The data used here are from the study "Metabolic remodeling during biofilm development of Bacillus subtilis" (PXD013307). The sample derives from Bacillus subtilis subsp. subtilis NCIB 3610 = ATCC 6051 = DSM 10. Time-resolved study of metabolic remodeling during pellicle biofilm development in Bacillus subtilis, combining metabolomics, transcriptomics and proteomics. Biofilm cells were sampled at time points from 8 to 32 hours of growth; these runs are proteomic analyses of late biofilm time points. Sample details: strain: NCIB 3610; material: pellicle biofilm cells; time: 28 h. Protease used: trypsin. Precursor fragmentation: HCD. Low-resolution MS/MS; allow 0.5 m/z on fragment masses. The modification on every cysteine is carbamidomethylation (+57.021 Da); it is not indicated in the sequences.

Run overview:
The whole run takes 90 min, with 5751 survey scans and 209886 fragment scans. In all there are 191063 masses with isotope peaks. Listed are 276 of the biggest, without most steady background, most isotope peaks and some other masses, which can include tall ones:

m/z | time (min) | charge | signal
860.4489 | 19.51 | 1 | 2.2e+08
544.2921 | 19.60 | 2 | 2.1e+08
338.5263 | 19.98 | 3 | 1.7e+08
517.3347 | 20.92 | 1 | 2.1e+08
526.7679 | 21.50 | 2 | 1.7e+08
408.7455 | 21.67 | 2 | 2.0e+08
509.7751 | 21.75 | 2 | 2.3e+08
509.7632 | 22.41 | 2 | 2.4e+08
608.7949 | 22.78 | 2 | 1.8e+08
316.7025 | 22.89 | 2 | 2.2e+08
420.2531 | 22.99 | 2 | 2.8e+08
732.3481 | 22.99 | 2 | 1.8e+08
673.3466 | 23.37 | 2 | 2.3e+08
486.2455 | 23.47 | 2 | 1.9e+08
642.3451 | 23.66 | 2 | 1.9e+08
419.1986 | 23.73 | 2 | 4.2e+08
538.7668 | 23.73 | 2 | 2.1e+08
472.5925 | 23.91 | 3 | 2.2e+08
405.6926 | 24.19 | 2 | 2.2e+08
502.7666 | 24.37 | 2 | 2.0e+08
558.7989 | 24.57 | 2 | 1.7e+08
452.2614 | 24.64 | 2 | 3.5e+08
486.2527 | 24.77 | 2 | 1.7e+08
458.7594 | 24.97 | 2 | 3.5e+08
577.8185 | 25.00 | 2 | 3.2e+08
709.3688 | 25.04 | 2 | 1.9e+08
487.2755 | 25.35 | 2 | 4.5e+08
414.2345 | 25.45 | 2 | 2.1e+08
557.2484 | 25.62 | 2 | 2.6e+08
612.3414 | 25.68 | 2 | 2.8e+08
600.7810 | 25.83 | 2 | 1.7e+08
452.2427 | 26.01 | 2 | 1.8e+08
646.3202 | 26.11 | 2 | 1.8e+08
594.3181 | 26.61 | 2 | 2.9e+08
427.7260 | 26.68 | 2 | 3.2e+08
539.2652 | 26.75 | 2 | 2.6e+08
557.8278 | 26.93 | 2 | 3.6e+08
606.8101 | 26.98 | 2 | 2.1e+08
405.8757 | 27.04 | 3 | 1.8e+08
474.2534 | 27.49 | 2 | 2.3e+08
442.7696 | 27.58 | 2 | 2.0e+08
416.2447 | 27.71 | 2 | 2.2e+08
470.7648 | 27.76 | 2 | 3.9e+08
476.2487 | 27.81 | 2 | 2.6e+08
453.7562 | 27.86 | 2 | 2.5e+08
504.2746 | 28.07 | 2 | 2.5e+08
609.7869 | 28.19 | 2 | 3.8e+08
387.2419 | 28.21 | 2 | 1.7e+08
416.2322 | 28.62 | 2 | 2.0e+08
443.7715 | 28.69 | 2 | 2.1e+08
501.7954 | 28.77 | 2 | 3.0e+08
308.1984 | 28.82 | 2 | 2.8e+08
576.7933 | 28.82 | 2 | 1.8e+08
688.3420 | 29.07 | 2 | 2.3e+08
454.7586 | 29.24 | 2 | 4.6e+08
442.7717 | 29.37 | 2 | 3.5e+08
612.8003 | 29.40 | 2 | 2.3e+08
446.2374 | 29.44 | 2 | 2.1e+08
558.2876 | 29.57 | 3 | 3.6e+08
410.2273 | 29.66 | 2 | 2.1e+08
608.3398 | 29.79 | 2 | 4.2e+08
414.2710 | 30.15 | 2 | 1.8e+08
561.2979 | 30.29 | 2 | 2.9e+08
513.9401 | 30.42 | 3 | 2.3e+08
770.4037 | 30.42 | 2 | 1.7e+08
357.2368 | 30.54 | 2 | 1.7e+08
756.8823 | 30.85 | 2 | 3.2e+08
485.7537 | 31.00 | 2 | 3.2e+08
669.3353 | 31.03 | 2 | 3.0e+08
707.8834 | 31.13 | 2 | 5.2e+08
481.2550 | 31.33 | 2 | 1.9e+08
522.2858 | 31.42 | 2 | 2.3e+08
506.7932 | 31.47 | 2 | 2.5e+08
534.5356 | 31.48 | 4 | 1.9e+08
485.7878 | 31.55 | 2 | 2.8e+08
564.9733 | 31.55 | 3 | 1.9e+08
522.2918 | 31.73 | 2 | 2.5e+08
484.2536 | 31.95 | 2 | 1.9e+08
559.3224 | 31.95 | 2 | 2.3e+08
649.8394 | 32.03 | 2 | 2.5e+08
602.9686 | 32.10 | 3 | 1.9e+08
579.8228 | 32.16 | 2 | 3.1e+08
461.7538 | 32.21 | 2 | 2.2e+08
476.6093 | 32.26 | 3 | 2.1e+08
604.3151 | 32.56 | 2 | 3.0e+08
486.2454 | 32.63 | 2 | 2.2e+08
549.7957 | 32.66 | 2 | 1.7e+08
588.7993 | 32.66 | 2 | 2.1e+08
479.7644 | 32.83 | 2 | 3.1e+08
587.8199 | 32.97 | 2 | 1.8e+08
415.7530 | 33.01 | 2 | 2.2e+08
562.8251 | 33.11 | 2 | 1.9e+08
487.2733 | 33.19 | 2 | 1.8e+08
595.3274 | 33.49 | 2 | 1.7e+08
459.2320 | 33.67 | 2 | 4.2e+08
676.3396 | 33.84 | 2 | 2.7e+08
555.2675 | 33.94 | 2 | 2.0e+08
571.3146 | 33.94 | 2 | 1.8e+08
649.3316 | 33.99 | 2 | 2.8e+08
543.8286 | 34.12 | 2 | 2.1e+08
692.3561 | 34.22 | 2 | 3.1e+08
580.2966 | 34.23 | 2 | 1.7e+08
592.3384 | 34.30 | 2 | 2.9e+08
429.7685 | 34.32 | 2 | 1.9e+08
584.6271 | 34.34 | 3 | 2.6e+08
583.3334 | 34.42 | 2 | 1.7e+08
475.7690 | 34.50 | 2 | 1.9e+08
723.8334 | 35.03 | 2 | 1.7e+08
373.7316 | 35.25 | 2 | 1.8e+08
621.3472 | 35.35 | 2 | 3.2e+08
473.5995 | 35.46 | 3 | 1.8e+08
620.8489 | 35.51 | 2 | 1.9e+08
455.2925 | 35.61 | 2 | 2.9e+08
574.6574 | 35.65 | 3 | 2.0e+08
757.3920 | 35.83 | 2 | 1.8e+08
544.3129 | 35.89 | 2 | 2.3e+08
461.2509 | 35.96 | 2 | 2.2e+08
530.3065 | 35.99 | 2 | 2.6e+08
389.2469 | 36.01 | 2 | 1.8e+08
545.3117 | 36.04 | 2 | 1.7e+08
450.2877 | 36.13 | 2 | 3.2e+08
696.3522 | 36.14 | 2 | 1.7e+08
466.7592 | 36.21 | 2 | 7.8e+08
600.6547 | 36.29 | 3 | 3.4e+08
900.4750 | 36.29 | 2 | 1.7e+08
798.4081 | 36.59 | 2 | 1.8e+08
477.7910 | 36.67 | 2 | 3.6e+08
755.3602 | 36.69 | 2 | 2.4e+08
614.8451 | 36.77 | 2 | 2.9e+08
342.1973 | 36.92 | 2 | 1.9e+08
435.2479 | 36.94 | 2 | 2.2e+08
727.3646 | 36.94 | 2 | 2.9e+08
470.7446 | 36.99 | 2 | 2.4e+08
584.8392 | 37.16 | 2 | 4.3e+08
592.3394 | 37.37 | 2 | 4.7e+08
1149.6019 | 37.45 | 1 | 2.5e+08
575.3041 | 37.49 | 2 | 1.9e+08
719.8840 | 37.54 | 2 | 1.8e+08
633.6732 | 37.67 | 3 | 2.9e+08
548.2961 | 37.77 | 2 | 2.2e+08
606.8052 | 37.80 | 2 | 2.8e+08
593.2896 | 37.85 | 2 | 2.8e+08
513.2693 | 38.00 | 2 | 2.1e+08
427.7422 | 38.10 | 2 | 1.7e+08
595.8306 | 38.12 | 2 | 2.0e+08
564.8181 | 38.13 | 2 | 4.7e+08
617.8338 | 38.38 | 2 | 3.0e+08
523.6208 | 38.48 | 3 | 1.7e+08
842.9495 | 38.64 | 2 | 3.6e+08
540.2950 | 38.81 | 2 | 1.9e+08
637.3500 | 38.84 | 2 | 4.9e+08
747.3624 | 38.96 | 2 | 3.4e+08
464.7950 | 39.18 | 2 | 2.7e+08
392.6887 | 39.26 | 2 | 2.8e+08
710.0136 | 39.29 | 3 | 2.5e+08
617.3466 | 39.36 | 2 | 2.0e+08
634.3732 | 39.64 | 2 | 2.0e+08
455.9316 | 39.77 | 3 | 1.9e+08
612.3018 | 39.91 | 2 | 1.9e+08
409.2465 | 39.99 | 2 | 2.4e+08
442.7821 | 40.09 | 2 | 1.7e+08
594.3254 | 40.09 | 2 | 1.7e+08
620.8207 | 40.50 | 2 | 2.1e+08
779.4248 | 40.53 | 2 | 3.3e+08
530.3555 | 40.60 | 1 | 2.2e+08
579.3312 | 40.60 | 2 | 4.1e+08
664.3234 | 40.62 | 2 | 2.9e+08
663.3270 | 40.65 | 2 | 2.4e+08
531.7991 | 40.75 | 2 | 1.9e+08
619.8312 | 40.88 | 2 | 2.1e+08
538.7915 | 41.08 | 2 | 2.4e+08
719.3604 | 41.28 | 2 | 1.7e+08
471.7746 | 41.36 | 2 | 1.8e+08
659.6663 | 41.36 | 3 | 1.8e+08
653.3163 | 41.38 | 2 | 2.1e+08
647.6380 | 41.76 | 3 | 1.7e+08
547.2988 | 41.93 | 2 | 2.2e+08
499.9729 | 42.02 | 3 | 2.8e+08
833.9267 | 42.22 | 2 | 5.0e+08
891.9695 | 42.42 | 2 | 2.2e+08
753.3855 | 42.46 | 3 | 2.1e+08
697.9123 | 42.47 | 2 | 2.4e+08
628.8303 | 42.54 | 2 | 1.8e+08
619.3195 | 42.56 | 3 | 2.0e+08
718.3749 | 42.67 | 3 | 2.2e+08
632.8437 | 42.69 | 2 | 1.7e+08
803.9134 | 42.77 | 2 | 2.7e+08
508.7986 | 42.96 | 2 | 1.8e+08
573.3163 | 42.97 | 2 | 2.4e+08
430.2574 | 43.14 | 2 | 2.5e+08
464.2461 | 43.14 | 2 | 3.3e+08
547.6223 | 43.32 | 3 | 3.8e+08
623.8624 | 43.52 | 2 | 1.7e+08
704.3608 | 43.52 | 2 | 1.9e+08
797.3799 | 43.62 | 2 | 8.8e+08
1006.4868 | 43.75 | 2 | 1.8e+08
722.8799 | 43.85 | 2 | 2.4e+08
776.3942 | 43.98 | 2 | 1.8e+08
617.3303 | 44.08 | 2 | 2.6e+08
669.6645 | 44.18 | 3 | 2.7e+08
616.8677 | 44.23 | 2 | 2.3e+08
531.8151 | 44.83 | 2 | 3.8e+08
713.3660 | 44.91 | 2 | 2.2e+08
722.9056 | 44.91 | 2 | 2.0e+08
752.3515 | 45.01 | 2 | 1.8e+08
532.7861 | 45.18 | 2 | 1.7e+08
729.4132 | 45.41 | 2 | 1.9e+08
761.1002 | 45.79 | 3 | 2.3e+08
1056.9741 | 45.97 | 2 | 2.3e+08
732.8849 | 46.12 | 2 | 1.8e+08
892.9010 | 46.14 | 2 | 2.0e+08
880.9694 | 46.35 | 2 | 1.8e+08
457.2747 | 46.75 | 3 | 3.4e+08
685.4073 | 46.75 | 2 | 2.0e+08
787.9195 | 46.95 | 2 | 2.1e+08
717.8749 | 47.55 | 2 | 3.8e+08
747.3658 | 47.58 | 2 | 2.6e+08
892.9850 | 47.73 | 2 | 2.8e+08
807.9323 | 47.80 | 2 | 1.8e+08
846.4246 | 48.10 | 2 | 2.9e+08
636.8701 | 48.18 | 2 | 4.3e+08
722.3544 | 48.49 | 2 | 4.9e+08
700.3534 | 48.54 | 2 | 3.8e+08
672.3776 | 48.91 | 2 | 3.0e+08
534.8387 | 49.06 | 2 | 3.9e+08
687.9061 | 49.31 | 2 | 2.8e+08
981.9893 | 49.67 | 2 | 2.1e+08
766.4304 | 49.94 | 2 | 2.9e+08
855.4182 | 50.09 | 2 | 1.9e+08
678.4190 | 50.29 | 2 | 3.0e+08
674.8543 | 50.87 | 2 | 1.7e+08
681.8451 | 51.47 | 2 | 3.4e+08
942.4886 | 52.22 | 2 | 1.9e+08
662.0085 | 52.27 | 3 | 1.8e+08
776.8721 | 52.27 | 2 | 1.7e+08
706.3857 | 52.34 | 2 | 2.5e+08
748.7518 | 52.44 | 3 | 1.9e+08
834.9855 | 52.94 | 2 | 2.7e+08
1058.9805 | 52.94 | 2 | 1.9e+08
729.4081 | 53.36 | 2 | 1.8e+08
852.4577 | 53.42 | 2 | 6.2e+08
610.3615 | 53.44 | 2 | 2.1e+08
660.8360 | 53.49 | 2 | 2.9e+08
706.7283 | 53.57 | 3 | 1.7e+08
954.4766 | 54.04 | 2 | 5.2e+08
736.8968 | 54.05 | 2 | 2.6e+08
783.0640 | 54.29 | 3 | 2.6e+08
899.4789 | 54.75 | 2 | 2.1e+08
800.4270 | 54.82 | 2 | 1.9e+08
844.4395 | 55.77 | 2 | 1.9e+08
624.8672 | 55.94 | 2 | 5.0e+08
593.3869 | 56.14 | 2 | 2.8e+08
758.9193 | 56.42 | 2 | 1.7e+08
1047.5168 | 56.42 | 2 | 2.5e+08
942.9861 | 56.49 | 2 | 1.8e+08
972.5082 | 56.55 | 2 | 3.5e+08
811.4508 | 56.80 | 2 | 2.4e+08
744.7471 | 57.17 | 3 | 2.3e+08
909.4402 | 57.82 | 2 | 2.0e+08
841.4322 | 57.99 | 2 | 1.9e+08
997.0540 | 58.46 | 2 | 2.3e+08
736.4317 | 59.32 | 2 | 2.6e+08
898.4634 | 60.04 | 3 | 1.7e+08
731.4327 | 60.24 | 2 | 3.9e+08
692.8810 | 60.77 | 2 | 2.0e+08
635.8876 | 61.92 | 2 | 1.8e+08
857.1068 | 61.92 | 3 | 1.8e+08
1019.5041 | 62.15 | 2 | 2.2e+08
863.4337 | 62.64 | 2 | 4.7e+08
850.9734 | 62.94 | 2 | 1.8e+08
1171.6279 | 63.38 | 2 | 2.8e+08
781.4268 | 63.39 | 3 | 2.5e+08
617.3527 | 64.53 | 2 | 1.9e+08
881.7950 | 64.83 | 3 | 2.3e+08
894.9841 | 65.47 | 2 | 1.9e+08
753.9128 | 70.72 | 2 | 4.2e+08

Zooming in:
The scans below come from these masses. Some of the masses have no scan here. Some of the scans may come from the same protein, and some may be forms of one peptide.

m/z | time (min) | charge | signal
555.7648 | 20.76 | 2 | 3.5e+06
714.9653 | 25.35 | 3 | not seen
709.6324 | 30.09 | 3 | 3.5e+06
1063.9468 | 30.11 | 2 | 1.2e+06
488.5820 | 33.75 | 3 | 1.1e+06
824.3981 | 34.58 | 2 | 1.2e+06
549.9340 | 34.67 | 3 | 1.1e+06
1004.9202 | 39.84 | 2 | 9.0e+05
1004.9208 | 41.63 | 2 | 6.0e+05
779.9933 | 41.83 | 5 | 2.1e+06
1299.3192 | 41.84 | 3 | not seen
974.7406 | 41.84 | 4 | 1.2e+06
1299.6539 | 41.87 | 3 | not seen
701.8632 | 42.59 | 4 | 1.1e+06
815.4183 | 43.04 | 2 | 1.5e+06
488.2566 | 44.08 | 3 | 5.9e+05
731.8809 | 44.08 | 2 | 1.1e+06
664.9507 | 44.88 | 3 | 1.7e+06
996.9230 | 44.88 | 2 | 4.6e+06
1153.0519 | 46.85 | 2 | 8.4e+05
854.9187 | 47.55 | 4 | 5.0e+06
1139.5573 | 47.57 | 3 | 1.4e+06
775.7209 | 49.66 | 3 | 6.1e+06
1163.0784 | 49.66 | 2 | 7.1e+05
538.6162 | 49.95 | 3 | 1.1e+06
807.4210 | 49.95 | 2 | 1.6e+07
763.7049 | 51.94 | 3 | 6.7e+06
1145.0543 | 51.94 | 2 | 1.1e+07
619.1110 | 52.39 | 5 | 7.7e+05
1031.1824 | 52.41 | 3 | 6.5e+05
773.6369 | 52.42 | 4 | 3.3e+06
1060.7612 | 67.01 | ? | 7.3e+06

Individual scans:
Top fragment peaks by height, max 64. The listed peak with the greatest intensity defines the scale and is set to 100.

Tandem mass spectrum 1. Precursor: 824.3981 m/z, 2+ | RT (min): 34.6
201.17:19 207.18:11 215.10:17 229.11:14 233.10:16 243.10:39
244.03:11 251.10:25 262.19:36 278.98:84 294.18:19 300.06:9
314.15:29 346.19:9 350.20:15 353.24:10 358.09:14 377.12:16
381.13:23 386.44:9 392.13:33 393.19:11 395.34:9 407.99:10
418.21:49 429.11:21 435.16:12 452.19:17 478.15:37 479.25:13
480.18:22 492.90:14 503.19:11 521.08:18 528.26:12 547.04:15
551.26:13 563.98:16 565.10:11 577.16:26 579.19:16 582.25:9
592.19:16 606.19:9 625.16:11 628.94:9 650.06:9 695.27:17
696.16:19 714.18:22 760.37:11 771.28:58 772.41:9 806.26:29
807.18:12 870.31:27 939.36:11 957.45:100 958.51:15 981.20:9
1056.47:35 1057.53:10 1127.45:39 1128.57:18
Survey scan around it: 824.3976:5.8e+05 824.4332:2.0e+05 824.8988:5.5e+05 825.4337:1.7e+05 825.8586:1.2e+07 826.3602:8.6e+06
Assignment: YDLEAVSVGHVTDDK [0.99]
From: Phosphoribosylformylglycinamidine synthase subunit PurL (purL, P12042)
What each peak is: a2 = 251.10; y2 = 262.19; b2 = 278.98; y3 = 377.12; b3 = 392.13; b3 M+1 = 393.19; y4 = 478.15; b4-18 = 503.19; b4 = 521.08; y5 = 577.16; b5 = 592.19; y12^2+ = 628.94; y6 = 714.18; y7 = 771.28; y7 M+1 = 772.41; y8 = 870.31; y9-18 = 939.36; y9 = 957.45; y9 M+1 = 958.51; y10 = 1056.47; y10 M+1 = 1057.53; y11 = 1127.45; y11 M+1 = 1128.57

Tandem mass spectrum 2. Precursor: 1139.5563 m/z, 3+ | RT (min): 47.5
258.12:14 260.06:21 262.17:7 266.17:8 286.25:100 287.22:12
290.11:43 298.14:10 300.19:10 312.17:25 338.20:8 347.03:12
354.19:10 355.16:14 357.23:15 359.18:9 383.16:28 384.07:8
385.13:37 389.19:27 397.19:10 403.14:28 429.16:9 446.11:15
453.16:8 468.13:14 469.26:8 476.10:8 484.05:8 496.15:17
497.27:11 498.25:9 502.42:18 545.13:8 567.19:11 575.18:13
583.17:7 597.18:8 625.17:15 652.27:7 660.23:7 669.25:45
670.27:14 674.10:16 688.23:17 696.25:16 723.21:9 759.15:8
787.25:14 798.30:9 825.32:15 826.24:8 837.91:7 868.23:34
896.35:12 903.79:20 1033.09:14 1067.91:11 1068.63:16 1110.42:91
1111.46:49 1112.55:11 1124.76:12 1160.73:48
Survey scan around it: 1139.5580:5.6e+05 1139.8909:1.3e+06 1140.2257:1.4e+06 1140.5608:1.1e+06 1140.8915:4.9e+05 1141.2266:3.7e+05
Assignment: GEVVCELPVDALAEEAPVYHKPSQEPAYYR [0.90]
From: Phosphoribosylformylglycinamidine synthase subunit PurL (purL, P12042)
What each peak is: a3 = 258.12; y2 = 338.20; b4 = 385.13; b5 = 545.13; y5-17 = 652.27; y5 = 669.25; y5 M+1 = 670.27; y11^2+ = 688.23; b7 = 787.25; y6 = 798.30; y18^2+ = 1067.91; y9 = 1110.42; y9 M+1 = 1111.46; y19^2+ = 1124.76

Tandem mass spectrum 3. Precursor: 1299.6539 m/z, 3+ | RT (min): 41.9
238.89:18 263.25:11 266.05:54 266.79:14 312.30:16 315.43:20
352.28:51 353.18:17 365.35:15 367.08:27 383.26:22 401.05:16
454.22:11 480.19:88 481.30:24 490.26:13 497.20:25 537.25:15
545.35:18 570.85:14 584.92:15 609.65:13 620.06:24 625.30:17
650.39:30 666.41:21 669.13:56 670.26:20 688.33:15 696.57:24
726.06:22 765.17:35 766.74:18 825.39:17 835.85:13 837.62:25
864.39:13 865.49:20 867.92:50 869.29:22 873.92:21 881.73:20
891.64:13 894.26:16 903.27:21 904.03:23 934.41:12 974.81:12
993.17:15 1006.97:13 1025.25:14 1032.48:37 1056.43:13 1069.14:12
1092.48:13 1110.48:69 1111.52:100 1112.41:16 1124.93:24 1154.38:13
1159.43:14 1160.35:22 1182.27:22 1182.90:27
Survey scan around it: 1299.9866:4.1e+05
Assignment: LTHKGEVVCELPVDALAEEAPVYHKPSQEPAYYR isolated at M+1 [0.90]
From: Phosphoribosylformylglycinamidine synthase subunit PurL (purL, P12042)
What each peak is: b3 = 352.28; b3 M+1 = 353.18; b7^2+ = 383.26; b4 = 480.19; b4 M+1 = 481.30; b5 = 537.25; b6 = 666.41; y5 = 669.13; y5 M+1 = 670.26; b7 = 765.17; b8 = 864.39; y14^2+ = 867.92; y17^2+ = 1032.48; y9-18 = 1092.48; y9 = 1110.48; y19^2+ = 1124.93; y20^2+ = 1160.35

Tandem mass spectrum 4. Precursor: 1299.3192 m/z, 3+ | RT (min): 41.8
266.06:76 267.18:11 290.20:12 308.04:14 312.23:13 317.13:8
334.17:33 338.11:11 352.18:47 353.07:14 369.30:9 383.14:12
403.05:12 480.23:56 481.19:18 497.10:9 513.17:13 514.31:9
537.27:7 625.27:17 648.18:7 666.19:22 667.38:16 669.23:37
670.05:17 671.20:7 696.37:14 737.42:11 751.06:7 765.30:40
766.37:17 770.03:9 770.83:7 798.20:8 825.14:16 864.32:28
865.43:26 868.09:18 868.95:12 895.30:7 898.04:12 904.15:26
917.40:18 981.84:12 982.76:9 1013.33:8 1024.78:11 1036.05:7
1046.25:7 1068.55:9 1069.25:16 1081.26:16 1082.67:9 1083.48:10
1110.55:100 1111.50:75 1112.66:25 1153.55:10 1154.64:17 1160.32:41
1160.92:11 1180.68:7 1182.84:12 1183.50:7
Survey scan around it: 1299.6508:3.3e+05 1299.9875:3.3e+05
Relative to scan 2, this peptide measures about 479.29 Da heavier. Shared peaks include that scan's y2, y5, y6 and y9. Shifted by that mass: that scan's b4 to 864.32 (b8 here).
Assignment: LTHKGEVVCELPVDALAEEAPVYHKPSQEPAYYR [0.99]
From: Phosphoribosylformylglycinamidine synthase subunit PurL (purL, P12042)
What each peak is: b3-18 or b6^2+ = 334.17; y2 = 338.11; b3 = 352.18; b3 M+1 = 353.07; b7^2+ = 383.14; b4 = 480.23; b4 M+1 = 481.19; b5 = 537.27; b6-18 = 648.18; b6 = 666.19; y5 = 669.23; y5 M+1 = 670.05; b7 = 765.30; b7 M+1 = 766.37; y12^2+ = 770.03; y6 = 798.20; b15^2+ = 825.14; b8 = 864.32; y14^2+ = 868.09; b17^2+ = 917.40; b18^2+ = 981.84; y8 = 1013.33; b19^2+ = 1046.25; y9 = 1110.55; y9 M+1 = 1111.50; b10 = 1153.55; y20^2+ = 1160.32

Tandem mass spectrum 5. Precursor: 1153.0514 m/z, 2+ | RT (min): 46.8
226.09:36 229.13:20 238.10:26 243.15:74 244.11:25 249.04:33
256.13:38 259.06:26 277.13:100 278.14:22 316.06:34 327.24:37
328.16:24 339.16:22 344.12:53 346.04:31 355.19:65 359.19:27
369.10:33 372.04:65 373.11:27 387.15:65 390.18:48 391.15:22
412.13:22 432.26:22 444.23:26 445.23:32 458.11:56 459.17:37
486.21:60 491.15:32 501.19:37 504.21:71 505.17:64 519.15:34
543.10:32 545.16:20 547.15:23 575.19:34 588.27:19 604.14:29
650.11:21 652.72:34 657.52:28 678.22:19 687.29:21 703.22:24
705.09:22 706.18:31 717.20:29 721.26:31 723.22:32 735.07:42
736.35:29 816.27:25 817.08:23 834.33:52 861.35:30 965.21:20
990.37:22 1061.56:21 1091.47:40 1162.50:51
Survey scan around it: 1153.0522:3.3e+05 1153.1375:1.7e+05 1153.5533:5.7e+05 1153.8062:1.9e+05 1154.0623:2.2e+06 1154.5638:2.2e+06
Assignment: EFLETDVPAPQIEDANEM[Oxidation]LK [0.99]
From: Phosphoribosylformylglycinamidine synthase subunit PurL (purL, P12042)
What each peak is: a2 = 249.04; b2-18 = 259.06; b2 = 277.13; b3 = 390.18; b4-18 = 501.19; b4 = 519.15; y11^2+ = 652.72; y6-18 = 703.22; b6-18 = 717.20; y6 = 721.26; y13^2+ = 736.35; b7-18 = 816.27; b7 = 834.33

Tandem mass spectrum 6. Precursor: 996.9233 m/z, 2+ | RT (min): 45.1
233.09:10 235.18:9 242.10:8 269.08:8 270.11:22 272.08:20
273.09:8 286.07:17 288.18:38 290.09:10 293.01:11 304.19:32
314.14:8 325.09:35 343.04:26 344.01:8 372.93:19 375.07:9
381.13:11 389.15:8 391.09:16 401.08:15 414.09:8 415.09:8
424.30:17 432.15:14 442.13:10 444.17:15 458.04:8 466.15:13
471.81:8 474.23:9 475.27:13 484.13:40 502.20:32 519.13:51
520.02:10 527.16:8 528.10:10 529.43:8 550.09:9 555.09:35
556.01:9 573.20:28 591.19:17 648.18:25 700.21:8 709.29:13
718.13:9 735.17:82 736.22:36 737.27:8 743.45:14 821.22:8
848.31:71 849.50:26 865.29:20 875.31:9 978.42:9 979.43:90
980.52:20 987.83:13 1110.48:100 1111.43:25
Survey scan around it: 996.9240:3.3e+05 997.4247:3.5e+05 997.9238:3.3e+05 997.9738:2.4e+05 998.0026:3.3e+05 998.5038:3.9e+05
Assignment: ETGMTAYEMMLSESQER [0.99]
From: Phosphoribosylformylglycinamidine synthase subunit PurL (purL, P12042)
What each peak is: b3-18 = 270.11; y2-18 = 286.07; b3 = 288.18; y2 = 304.19; a4 = 391.09; b4-18 = 401.08; y3-18 = 414.09; y3 = 432.15; b5-18 = 502.20; y4 = 519.13; b6-18 = 573.20; b6 = 591.19; y5 = 648.18; y6 = 735.17; y6 M+1 = 736.22; y7 = 848.31; y7 M+1 = 849.50; b8-18 = 865.29; y8 = 979.43; y8 M+1 = 980.52; parent-18^2+ = 987.83; y9 = 1110.48; y9 M+1 = 1111.43

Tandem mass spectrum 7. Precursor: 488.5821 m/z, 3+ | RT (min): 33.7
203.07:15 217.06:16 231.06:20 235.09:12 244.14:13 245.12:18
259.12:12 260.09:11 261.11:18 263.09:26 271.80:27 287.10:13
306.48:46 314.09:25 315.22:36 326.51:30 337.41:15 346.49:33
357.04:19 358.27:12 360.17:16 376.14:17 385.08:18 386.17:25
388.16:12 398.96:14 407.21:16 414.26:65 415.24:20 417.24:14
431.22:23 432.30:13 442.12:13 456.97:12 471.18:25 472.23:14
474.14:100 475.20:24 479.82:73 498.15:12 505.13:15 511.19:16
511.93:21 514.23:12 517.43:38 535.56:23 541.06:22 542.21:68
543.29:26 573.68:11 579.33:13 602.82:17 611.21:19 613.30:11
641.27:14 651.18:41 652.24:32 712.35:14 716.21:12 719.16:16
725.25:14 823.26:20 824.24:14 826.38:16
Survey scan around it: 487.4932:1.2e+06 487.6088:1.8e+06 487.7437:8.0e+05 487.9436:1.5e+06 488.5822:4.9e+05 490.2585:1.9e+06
Assignment: RSAVQVGDPFMEK [0.99]
From: Phosphoribosylformylglycinamidine synthase subunit PurL (purL, P12042)
What each peak is: b2 = 244.14; b5^2+ = 271.80; a3 = 287.10; b3 = 315.22; y3 or b8^2+ = 407.21; b4 = 414.26; b4 M+1 = 415.24; b5 = 542.21; b5 M+1 = 543.29; b6 = 641.27; y5 = 651.18; y7 = 823.26

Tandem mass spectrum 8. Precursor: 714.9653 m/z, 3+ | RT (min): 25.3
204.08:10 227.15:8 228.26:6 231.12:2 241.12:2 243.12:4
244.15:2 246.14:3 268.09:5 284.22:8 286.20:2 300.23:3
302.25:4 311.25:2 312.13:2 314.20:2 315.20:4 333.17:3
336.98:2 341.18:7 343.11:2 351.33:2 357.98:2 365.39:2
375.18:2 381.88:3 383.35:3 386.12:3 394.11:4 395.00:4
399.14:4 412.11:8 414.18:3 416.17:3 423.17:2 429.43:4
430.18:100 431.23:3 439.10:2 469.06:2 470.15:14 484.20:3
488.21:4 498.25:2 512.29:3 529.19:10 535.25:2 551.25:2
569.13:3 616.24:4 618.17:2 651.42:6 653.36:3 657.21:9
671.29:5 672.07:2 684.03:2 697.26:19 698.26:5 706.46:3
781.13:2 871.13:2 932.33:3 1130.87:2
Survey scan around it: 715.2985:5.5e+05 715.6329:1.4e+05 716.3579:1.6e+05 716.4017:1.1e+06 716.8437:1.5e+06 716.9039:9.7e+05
Assignment: DGIHGATFASEEM[Oxidation]SDSSEEK [0.90]
From: Phosphoribosylformylglycinamidine synthase subunit PurL (purL, P12042)
What each peak is: b3-18 = 268.09; b3 = 286.20; b4 = 423.17; b10-18^2+ = 470.15; y9^2+ = 529.19; b6 = 551.25

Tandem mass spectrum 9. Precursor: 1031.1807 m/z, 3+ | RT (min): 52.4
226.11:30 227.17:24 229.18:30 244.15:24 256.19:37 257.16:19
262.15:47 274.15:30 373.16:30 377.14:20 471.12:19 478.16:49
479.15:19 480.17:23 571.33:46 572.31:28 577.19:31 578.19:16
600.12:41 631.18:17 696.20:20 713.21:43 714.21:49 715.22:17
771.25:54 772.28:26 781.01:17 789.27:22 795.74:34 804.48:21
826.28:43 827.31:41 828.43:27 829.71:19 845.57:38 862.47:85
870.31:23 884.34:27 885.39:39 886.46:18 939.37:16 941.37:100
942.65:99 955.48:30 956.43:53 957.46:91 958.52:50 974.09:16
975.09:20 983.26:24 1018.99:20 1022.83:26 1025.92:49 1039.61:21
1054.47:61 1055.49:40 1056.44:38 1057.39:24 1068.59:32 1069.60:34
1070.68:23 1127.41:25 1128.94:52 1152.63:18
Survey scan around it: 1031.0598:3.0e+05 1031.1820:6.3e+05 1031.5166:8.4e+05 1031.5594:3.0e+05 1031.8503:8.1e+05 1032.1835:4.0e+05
Compared with scan 1, the neutral mass is about 1443.74 Da heavier. Recurring here: scan 1's y4, y5, y6, y7, y8, y9, y10 and y11.
Assignment: GREQEIIDIFDKYDLEAVSVGHVTDDK [0.99]
From: Phosphoribosylformylglycinamidine synthase subunit PurL (purL, P12042)
What each peak is: y2 = 262.15; y3 = 377.14; b4 = 471.12; y4 = 478.16; y4 M+1 = 479.15; y5 = 577.19; y5 M+1 = 578.19; b5 = 600.12; y17^3+ = 631.18; b6-17 or y6-18 = 696.20; b6 = 713.21; y6 = 714.21; y6 M+1 = 715.22; y7 = 771.25; y7 M+1 = 772.28; b13^2+ = 804.48; b7 = 826.28; y8 = 870.31; y9-18 = 939.37; b8 = 941.37; y9 = 957.46; y9 M+1 = 958.52; b16-18^2+ = 974.09; b16^2+ = 983.26; b9 = 1054.47; b9 M+1 = 1055.49; y10 = 1056.44; y10 M+1 = 1057.39; y11 = 1127.41

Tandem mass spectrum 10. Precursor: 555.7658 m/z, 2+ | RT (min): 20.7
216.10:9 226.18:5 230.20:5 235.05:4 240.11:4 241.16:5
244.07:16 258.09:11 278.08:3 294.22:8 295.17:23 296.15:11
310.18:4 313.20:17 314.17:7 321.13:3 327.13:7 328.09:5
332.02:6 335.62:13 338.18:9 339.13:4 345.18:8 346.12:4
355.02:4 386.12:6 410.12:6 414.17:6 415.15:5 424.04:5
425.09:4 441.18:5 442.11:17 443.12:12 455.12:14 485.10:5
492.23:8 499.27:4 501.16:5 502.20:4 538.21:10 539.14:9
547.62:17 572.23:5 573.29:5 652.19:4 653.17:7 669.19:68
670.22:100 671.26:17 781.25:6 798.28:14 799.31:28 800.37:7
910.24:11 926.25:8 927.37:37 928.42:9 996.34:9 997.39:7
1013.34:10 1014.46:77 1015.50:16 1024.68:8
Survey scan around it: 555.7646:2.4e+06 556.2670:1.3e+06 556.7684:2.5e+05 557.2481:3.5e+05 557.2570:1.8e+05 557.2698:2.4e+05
Relative to scan 2, this peptide measures about 2306.13 Da lighter. The peaks in common include scan 2's y2, y5 and y6.
Assignment: PSQEPAYYR [0.99]
From: Phosphoribosylformylglycinamidine synthase subunit PurL (purL, P12042)
What each peak is: b3-18 = 295.17; b3 = 313.20; y2-17 = 321.13; y5^2+ = 335.62; y2 = 338.18; b4-18 = 424.04; b4 = 442.11; y3 = 501.16; y4 = 572.23; y5-17 = 652.19; y5 = 669.19; y6-17 = 781.25; y6 = 798.28; y8-17 = 996.34; y8-17 M+1 = 997.39; y8 = 1013.34

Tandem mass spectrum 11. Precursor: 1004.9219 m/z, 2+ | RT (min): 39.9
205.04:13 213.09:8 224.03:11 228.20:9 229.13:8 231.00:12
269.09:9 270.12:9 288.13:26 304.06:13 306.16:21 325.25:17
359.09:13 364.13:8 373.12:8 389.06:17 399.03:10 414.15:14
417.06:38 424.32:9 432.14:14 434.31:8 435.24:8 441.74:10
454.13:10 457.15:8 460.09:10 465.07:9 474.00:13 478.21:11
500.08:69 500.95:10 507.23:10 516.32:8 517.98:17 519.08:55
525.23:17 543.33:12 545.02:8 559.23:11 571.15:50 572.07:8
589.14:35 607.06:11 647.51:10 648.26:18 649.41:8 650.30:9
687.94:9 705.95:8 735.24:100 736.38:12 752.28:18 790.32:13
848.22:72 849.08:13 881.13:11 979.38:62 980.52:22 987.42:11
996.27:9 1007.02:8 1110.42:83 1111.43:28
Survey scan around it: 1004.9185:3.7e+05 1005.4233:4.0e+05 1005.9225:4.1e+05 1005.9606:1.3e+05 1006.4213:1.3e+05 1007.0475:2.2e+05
Relative to scan 6, the neutral mass is about 16.00 Da heavier. The peaks in common include that scan's y2, y3, y4, y5, y6, y7, y8 and y9. Moved by the same mass: scan 6's b6 to 607.06.
Assignment: ETGM[Oxidation]TAYEMMLSESQER [0.99]
From: Phosphoribosylformylglycinamidine synthase subunit PurL (purL, P12042)
What each peak is: b2-18 = 213.09; b2 = 231.00; b3-18 = 270.12; b3 = 288.13; y2 = 304.06; y3-18 = 414.15; b4-18 = 417.06; y3 = 432.14; b4 = 435.24; y4 = 519.08; b6-18 = 589.14; b6 = 607.06; y5 = 648.26; y5 M+1 = 649.41; y6 = 735.24; y6 M+1 = 736.38; b7-18 = 752.28; y7 = 848.22; y7 M+1 = 849.08; y8 = 979.38; y8 M+1 = 980.52; y9 = 1110.42; y9 M+1 = 1111.43

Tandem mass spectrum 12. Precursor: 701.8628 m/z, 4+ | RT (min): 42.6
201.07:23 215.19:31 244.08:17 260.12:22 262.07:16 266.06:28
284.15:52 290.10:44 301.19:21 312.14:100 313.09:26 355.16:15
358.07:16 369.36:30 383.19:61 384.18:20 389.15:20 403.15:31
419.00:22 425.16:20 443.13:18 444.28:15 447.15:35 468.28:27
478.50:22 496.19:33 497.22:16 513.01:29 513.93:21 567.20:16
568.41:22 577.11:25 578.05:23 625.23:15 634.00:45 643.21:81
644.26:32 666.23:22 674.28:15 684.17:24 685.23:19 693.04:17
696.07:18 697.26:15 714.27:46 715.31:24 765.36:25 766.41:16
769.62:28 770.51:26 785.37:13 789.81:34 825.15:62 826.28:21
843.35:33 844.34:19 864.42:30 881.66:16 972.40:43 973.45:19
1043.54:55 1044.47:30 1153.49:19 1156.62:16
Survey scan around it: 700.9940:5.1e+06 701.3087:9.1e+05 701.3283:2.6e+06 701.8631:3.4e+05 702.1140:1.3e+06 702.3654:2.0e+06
Relative to scan 4, the neutral mass is about 1091.51 Da lighter. Shared peaks include scan 4's b6, b7, b7^2+, b8, b10 and b15^2+.
Assignment: LTHKGEVVCELPVDALAEEAPVYHK [0.99]
From: Phosphoribosylformylglycinamidine synthase subunit PurL (purL, P12042)
What each peak is: b2 = 215.19; y2-18 = 266.06; y2 = 284.15; b7^2+ = 383.19; y3 = 447.15; y5-18 = 625.23; b11^2+ = 634.00; y5 = 643.21; y5 M+1 = 644.26; b6 = 666.23; y6 = 714.27; y6 M+1 = 715.31; b7 = 765.36; b7 M+1 = 766.41; b14^2+ = 789.81; b15^2+ = 825.15; y7 = 843.35; y7 M+1 = 844.34; b8 = 864.42; b16^2+ = 881.66; y8 = 972.40; y8 M+1 = 973.45; y9 = 1043.54; y9 M+1 = 1044.47; b10 = 1153.49; y10 = 1156.62

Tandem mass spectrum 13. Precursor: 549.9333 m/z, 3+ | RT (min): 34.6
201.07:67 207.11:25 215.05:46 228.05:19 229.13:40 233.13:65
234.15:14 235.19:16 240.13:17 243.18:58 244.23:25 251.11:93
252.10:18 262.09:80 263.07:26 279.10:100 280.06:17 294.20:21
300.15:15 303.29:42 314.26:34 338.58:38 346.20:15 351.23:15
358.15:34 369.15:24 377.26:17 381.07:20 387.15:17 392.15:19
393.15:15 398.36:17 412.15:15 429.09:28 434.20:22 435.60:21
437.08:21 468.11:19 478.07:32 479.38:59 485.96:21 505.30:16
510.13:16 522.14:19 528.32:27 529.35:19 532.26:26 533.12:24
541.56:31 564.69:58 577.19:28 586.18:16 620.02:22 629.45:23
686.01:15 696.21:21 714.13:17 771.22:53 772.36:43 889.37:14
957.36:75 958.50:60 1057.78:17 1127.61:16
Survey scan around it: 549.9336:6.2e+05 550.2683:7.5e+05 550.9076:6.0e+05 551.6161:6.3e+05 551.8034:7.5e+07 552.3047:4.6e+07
Same neutral mass as scan 1, in a different charge state and at about the same time. The peaks in common include scan 1's b3, y2, y4, y5, y6, y7, y9 and y11.
Assignment: YDLEAVSVGHVTDDK [0.99]
From: Phosphoribosylformylglycinamidine synthase subunit PurL (purL, P12042)
What each peak is: a2 = 251.11; y2 = 262.09; b2 = 279.10; y7-18^2+ or y3 = 377.26; b3 = 392.15; y8^2+ = 435.60; b9^2+ = 468.11; y4 = 478.07; y9^2+ = 479.38; y11^2+ = 564.69; y5 = 577.19; b11^2+ = 586.18; y6-18 = 696.21; y6 = 714.13; y7 = 771.22; y9 = 957.36; y11 = 1127.61

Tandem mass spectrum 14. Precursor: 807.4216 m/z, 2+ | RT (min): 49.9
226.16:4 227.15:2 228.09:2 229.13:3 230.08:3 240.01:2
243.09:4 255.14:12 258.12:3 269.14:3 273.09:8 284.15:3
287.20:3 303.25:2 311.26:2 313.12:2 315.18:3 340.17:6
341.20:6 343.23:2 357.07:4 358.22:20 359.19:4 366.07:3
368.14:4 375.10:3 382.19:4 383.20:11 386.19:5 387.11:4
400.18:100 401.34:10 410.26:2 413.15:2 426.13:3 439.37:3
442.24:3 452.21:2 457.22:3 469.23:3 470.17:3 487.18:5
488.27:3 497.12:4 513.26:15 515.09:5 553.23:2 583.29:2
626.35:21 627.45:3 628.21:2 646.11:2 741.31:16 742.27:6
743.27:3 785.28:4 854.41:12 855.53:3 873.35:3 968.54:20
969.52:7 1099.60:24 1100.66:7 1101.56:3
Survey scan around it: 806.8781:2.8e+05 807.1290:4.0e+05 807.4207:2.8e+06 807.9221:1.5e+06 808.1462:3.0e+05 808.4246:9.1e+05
Assignment: AGSGIEMNLDLIPQR [0.99]
From: Phosphoribosylformylglycinamidine synthase subunit PurL (purL, P12042)
What each peak is: b4-18 = 255.14; b4 = 273.09; y2 = 303.25; a5 = 358.22; b5-18 = 368.14; y3-18 = 382.19; y3-17 = 383.20; b5 = 386.19; y3 = 400.18; y3 M+1 = 401.34; a6 = 487.18; b6-18 = 497.12; y4 = 513.26; y5 = 626.35; y5 M+1 = 627.45; y6 = 741.31; y7 = 854.41; y7 M+1 = 855.53; b9 = 873.35; y8 = 968.54; y8 M+1 = 969.52; y9 = 1099.60; y9 M+1 = 1100.66

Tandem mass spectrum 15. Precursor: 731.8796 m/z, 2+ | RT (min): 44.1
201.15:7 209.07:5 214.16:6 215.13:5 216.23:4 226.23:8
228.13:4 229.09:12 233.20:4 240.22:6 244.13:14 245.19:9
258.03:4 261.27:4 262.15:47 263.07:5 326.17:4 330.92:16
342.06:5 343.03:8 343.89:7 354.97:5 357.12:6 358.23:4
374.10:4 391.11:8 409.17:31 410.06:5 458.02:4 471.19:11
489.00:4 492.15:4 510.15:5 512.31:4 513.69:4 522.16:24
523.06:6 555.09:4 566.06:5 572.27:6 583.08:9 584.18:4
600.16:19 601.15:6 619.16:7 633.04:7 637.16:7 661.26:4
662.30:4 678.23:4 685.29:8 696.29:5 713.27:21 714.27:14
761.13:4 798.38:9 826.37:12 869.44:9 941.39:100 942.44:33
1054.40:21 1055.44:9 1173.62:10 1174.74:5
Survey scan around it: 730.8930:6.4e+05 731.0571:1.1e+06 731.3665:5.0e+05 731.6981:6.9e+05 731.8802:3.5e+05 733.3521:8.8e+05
Compared with scan 9, this peptide measures about 1628.78 Da lighter. Shared peaks include that scan's b4, b5, b6, b7, b8, b9 and y2.
Assignment: GREQEIIDIFDK [0.99]
From: Phosphoribosylformylglycinamidine synthase subunit PurL (purL, P12042)
What each peak is: b2 = 214.16; y2-18 = 244.13; y2 = 262.15; b3-17 = 326.17; b3 = 343.03; y3-18 = 391.11; y3 = 409.17; y3 M+1 = 410.06; b4 = 471.19; y4 = 522.16; y4 M+1 = 523.06; a5 = 572.27; b5-17 = 583.08; b5-17 M+1 = 584.18; b5 = 600.16; b5 M+1 = 601.15; y5-18 = 619.16; y5 = 637.16; a6 = 685.29; b6-17 = 696.29; b6 = 713.27; a7 = 798.38; b7 = 826.37; b8 = 941.39; b8 M+1 = 942.44; b9 = 1054.40; b9 M+1 = 1055.44; a10 = 1173.62

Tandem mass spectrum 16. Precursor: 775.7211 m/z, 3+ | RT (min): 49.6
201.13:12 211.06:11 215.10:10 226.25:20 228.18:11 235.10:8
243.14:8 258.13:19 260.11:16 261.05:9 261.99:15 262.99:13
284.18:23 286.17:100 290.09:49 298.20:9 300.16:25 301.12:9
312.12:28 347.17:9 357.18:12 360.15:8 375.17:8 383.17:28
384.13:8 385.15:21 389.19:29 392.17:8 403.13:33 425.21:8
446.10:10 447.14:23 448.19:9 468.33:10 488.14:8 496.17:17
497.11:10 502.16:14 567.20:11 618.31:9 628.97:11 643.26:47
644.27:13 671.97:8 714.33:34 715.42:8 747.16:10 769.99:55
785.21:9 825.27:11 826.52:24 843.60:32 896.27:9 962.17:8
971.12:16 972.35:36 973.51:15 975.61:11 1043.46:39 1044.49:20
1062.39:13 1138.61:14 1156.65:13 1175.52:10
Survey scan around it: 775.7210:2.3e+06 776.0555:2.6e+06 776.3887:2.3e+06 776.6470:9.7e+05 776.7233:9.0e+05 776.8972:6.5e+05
Against scan 12, the neutral mass is about 479.28 Da lighter. Recurring here: that scan's y2, y3, y5, y6, y8, y9 and y10. Shifted by that mass: scan 12's b7 to 286.17 (b3 here), b8 to 385.15 (b4 here).
Assignment: GEVVCELPVDALAEEAPVYHK [0.99]
From: Phosphoribosylformylglycinamidine synthase subunit PurL (purL, P12042)
What each peak is: a3 = 258.13; y2 = 284.18; b3 = 286.17; a4 = 357.18; b4 = 385.15; y3 = 447.14; y3 M+1 = 448.19; y5 = 643.26; y5 M+1 = 644.27; y12^2+ = 671.97; y6 = 714.33; y6 M+1 = 715.42; y15^2+ = 826.52; y17^2+ = 971.12; y8 = 972.35; y8 M+1 = 973.51; y9 = 1043.46; y9 M+1 = 1044.49; y10 = 1156.65

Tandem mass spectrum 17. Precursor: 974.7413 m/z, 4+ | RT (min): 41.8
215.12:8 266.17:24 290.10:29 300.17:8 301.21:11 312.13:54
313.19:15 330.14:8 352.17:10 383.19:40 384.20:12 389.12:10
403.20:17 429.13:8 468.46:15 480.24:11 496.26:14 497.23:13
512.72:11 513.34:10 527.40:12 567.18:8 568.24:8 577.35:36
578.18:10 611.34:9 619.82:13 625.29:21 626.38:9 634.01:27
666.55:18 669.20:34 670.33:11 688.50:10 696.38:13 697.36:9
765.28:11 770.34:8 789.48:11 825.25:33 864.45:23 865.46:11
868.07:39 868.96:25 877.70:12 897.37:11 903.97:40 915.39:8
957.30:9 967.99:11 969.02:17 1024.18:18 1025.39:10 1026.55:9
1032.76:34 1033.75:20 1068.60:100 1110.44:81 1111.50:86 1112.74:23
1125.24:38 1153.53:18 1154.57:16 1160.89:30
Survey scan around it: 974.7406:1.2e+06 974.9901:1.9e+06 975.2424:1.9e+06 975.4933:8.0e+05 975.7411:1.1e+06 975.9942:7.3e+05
The same neutral mass as scan 4, at another charge and at about the same time. Shared peaks include that scan's b7^2+, b8, b10, b15^2+, y5, y9, y12^2+ and y14^2+.
Assignment: LTHKGEVVCELPVDALAEEAPVYHKPSQEPAYYR [0.99]
From: Phosphoribosylformylglycinamidine synthase subunit PurL (purL, P12042)
What each peak is: b2 = 215.12; b3 = 352.17; b7^2+ = 383.19; b4 = 480.24; b9^2+ = 512.72; b10^2+ = 577.35; y10^2+ = 619.82; b11^2+ = 634.01; y5 = 669.20; y5 M+1 = 670.33; b7 = 765.28; y12^2+ = 770.34; b14^2+ = 789.48; b15^2+ = 825.25; b8 = 864.45; b8 M+1 = 865.46; y14^2+ = 868.07; y23^3+ = 877.70; y24^3+ = 915.39; y16^2+ = 967.99; y17^2+ = 1032.76; y9 = 1110.44; b10 = 1153.53; b10 M+1 = 1154.57

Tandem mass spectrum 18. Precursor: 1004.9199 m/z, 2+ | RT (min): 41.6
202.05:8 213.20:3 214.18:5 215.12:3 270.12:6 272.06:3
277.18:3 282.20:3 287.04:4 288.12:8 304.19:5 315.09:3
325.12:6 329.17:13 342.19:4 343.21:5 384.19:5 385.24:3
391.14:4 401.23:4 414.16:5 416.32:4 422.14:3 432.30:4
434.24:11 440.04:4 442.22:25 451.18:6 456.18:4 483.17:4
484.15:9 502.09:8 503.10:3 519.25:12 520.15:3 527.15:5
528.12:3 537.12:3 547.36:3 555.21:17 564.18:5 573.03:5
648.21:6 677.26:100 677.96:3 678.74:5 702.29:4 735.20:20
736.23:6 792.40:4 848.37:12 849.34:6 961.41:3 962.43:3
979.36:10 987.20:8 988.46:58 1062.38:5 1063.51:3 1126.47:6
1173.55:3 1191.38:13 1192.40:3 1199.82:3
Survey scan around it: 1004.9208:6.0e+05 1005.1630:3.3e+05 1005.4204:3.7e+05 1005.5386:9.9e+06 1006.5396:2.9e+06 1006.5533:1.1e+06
Same precursor as scan 11, but 2 min later. A modification may sit on another residue here, which would move the fragments between the two sites. Recurring here: that scan's b3, y2, y3, y4, y5, y6, y7 and y8.
Assignment: ETGMTAYEM[Oxidation]MLSESQER [0.98]
From: Phosphoribosylformylglycinamidine synthase subunit PurL (purL, P12042)
What each peak is: b2-18 = 213.20; b3-18 = 270.12; y2-17 = 287.04; b3 = 288.12; y2 = 304.19; a4 = 391.14; b4-18 = 401.23; y3-18 = 414.16; y3 = 432.30; b5-18 = 502.09; y4 = 519.25; b5 = 520.15; y9-18^2+ or y9-17^2+ = 555.21; y5 = 648.21; y6 = 735.20; y7 = 848.37; y7 M+1 = 849.34; y8-18 = 961.41; y8 = 979.36; y9 = 1126.47

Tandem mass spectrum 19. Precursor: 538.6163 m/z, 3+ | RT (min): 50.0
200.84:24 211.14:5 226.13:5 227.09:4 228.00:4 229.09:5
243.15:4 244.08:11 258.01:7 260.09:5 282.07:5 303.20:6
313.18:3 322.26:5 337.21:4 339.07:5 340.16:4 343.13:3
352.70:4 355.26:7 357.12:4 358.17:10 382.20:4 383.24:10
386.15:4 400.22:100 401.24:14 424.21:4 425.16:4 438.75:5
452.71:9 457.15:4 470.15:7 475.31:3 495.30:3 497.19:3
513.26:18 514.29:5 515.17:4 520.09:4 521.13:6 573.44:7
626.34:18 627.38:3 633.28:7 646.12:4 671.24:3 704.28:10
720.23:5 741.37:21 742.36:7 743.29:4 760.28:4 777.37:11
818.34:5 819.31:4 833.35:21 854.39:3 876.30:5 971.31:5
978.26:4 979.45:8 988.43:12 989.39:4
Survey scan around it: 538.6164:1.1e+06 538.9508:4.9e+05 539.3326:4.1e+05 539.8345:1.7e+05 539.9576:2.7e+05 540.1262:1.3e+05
Same neutral mass as scan 14, in a different charge state and at about the same time. Recurring here: that scan's b5, y2, y3, y4, y5, y6 and y7.
Assignment: AGSGIEMNLDLIPQR [0.99]
From: Phosphoribosylformylglycinamidine synthase subunit PurL (purL, P12042)
What each peak is: y3^2+ = 200.84; y2 = 303.20; a5 = 358.17; y3-18 = 382.20; y3-17 = 383.24; b5 = 386.15; y3 = 400.22; y3 M+1 = 401.24; b6-18 = 497.19; y4 = 513.26; y4 M+1 = 514.29; y5 = 626.34; y5 M+1 = 627.38; y6 = 741.37; b8 = 760.28; y7 = 854.39; b10 = 988.43; b10 M+1 = 989.39

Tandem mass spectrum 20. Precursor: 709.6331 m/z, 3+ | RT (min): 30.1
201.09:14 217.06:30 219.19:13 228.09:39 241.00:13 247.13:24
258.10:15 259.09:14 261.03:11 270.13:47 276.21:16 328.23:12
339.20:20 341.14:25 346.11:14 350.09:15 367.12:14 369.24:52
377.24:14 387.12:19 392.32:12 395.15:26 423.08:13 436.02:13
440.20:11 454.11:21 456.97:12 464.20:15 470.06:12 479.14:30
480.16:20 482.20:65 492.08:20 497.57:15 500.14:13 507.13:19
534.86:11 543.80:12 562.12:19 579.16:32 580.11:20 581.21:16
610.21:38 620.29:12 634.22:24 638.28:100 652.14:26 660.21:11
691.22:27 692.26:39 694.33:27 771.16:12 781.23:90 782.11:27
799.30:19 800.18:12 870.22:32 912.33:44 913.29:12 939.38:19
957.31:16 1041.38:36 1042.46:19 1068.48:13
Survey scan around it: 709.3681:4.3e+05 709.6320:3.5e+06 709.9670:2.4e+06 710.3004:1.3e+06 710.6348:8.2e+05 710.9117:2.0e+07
Assignment: DGIHGATFASEEMSDSSEEK [0.99]
From: Phosphoribosylformylglycinamidine synthase subunit PurL (purL, P12042)
What each peak is: a3 or y2-18 = 258.10; y2 or b6^2+ = 276.21; y3-18 = 387.12; b4 = 423.08; b10^2+ = 479.14; y4 = 492.08; b11-18^2+ = 534.86; b11^2+ = 543.80; y5-17 = 562.12; y5 = 579.16; b7-18 = 634.22; b7 = 652.14; y6 = 694.33; y7 = 781.23; y7 M+1 = 782.11; b8 = 799.30; b8 M+1 = 800.18; b9 = 870.22; y8 = 912.33; y8 M+1 = 913.29; b10 = 957.31; y9 = 1041.38; y9 M+1 = 1042.46

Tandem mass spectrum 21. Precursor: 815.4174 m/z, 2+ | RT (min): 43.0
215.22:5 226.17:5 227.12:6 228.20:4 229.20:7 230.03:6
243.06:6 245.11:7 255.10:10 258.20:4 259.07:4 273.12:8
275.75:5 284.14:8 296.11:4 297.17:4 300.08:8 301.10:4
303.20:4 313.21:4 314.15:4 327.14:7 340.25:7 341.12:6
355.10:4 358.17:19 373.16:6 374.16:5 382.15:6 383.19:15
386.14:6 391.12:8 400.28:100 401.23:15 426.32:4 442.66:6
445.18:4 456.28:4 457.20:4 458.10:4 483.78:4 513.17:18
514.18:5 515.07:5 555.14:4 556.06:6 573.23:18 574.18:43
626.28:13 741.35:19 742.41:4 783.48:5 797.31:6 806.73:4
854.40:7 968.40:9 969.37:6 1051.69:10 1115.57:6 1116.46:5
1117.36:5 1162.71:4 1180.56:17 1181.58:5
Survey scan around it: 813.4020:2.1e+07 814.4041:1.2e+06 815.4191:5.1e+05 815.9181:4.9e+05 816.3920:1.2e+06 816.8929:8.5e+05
Compared with scan 14, this peptide measures about 15.99 Da heavier. Shared peaks include that scan's b5, y2, y3, y4, y5, y6, y7 and y8. Moved by the same mass: that scan's y9 to 1115.57.
Assignment: AGSGIEM[Oxidation]NLDLIPQR [0.99]
From: Phosphoribosylformylglycinamidine synthase subunit PurL (purL, P12042)
What each peak is: a4 = 245.11; b4-18 = 255.10; b4 = 273.12; y2 = 303.20; a5 = 358.17; y3-18 = 382.15; y3-17 = 383.19; b5 = 386.14; y3 = 400.28; y3 M+1 = 401.23; y4 = 513.17; y4 M+1 = 514.18; y5 = 626.28; y6 = 741.35; y6 M+1 = 742.41; y7 = 854.40; y8 = 968.40; y8 M+1 = 969.37; y9 = 1115.57; y9 M+1 = 1116.46; b11 = 1117.36

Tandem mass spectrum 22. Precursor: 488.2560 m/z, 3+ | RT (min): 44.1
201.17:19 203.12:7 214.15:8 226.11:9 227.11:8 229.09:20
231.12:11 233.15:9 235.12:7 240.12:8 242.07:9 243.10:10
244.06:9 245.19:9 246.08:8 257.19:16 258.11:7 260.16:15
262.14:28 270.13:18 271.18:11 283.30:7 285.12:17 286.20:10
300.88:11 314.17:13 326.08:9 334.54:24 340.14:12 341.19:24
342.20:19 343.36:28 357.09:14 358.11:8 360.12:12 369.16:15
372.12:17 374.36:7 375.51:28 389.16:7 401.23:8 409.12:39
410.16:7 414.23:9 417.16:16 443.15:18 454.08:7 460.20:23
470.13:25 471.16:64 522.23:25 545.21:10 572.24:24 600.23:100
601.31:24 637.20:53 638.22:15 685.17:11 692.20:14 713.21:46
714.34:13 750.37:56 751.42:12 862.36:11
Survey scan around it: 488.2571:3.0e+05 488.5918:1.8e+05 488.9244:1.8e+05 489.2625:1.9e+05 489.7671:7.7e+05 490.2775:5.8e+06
Same neutral mass as scan 15, at another charge and at about the same time. The peaks in common include scan 15's b2, b5, b6, y2, y3, y4 and y5.
Assignment: GREQEIIDIFDK [0.99]
From: Phosphoribosylformylglycinamidine synthase subunit PurL (purL, P12042)
What each peak is: b2 = 214.15; y2 = 262.14; b3-17 = 326.08; b6^2+ = 357.09; y3 = 409.12; y3 M+1 = 410.16; a4 = 443.15; b4-17 = 454.08; b4 or b8^2+ = 471.16; y4 = 522.23; a5 = 572.24; b5 = 600.23; y5 = 637.20; y5 M+1 = 638.22; b6 = 713.21; b6 M+1 = 714.34; y6 = 750.37; y6 M+1 = 751.42

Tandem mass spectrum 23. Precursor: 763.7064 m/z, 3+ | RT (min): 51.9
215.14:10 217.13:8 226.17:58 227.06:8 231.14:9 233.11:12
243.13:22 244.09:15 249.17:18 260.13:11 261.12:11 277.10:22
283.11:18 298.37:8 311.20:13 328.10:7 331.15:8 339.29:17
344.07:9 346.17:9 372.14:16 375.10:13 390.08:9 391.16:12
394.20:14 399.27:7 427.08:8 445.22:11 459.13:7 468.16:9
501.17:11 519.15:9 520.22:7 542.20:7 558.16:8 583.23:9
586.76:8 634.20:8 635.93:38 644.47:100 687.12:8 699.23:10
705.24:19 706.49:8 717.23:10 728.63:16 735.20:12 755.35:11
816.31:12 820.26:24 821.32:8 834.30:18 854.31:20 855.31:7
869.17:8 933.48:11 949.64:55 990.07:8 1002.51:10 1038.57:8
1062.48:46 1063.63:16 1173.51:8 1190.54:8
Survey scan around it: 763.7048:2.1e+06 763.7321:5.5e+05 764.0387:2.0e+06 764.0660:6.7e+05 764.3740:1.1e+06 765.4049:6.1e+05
Compared with scan 5, the neutral mass is about 15.99 Da lighter. Recurring here: scan 5's b2, b3, b4 and b7. Moved by the same mass, divided by the ion's charge: that scan's y6 to 705.24, y11^2+ to 644.47, y13^2+ to 728.63.
Assignment: EFLETDVPAPQIEDANEMLK [0.99]
From: Phosphoribosylformylglycinamidine synthase subunit PurL (purL, P12042)
What each peak is: y2-17 = 243.13; y2 = 260.13; b2 = 277.10; b3-18 = 372.14; b3 = 390.08; y3 = 391.16; b4-18 = 501.17; b4 = 519.15; y10-18^2+ = 586.76; y5 = 634.20; y11^2+ = 644.47; y6 = 705.24; b6-18 = 717.23; y13^2+ = 728.63; b6 = 735.20; b7-18 = 816.31; y7 = 820.26; y7 M+1 = 821.32; b7 = 834.30; b9 = 1002.51; y9 = 1062.48; y9 M+1 = 1063.63; y10-17 = 1173.51; y10 = 1190.54

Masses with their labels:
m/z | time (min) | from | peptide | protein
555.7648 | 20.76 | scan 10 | PSQEPAYYR | purL
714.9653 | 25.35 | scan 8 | DGIHGATFASEEM[Oxidation]SDSSEEK | purL
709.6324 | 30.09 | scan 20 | DGIHGATFASEEMSDSSEEK | purL
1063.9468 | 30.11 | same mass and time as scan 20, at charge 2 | DGIHGATFASEEMSDSSEEK | purL
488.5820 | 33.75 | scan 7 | RSAVQVGDPFMEK | purL
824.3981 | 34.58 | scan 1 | YDLEAVSVGHVTDDK | purL
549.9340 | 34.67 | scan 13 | YDLEAVSVGHVTDDK | purL
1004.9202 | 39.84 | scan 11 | ETGM[Oxidation]TAYEMMLSESQER | purL
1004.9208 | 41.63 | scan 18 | ETGMTAYEM[Oxidation]MLSESQER | purL
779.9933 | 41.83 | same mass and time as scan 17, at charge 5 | LTHKGEVVCELPVDALAEEAPVYHKPSQEPAYYR | purL
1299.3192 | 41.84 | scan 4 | LTHKGEVVCELPVDALAEEAPVYHKPSQEPAYYR | purL
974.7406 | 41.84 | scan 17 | LTHKGEVVCELPVDALAEEAPVYHKPSQEPAYYR | purL
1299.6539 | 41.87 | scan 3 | LTHKGEVVCELPVDALAEEAPVYHKPSQEPAYYR isolated at M+1 | purL
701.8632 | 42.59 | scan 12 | LTHKGEVVCELPVDALAEEAPVYHK | purL
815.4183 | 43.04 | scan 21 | AGSGIEM[Oxidation]NLDLIPQR | purL
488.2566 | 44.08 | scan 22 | GREQEIIDIFDK | purL
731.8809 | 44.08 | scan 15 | GREQEIIDIFDK | purL
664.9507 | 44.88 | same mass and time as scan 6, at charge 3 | ETGMTAYEMMLSESQER | purL
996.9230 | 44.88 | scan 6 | ETGMTAYEMMLSESQER | purL
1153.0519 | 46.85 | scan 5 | EFLETDVPAPQIEDANEM[Oxidation]LK | purL
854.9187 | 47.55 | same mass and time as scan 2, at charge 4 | GEVVCELPVDALAEEAPVYHKPSQEPAYYR | purL
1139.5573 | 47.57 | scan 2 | GEVVCELPVDALAEEAPVYHKPSQEPAYYR | purL
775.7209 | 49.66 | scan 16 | GEVVCELPVDALAEEAPVYHK | purL
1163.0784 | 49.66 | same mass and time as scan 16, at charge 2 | GEVVCELPVDALAEEAPVYHK | purL
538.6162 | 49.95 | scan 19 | AGSGIEMNLDLIPQR | purL
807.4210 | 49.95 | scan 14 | AGSGIEMNLDLIPQR | purL
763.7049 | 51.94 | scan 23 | EFLETDVPAPQIEDANEMLK | purL
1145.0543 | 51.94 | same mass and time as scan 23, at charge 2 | EFLETDVPAPQIEDANEMLK | purL
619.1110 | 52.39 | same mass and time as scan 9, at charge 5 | GREQEIIDIFDKYDLEAVSVGHVTDDK | purL
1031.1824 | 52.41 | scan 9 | GREQEIIDIFDKYDLEAVSVGHVTDDK | purL
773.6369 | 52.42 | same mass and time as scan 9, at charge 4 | GREQEIIDIFDKYDLEAVSVGHVTDDK | purL
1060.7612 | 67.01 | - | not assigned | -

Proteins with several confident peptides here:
- Scans 1, 2, 3, 4, 5, 6, 7, 8, 9, 10, 11, 12, 13, 14, 15, 16, 17, 18, 19, 20, 21, 22 and 23: 13 peptides of Phosphoribosylformylglycinamidine synthase subunit PurL (purL, P12042). These scans cover residues 221-253, 290-321, 329-355 and 359-412 of its 742 residues.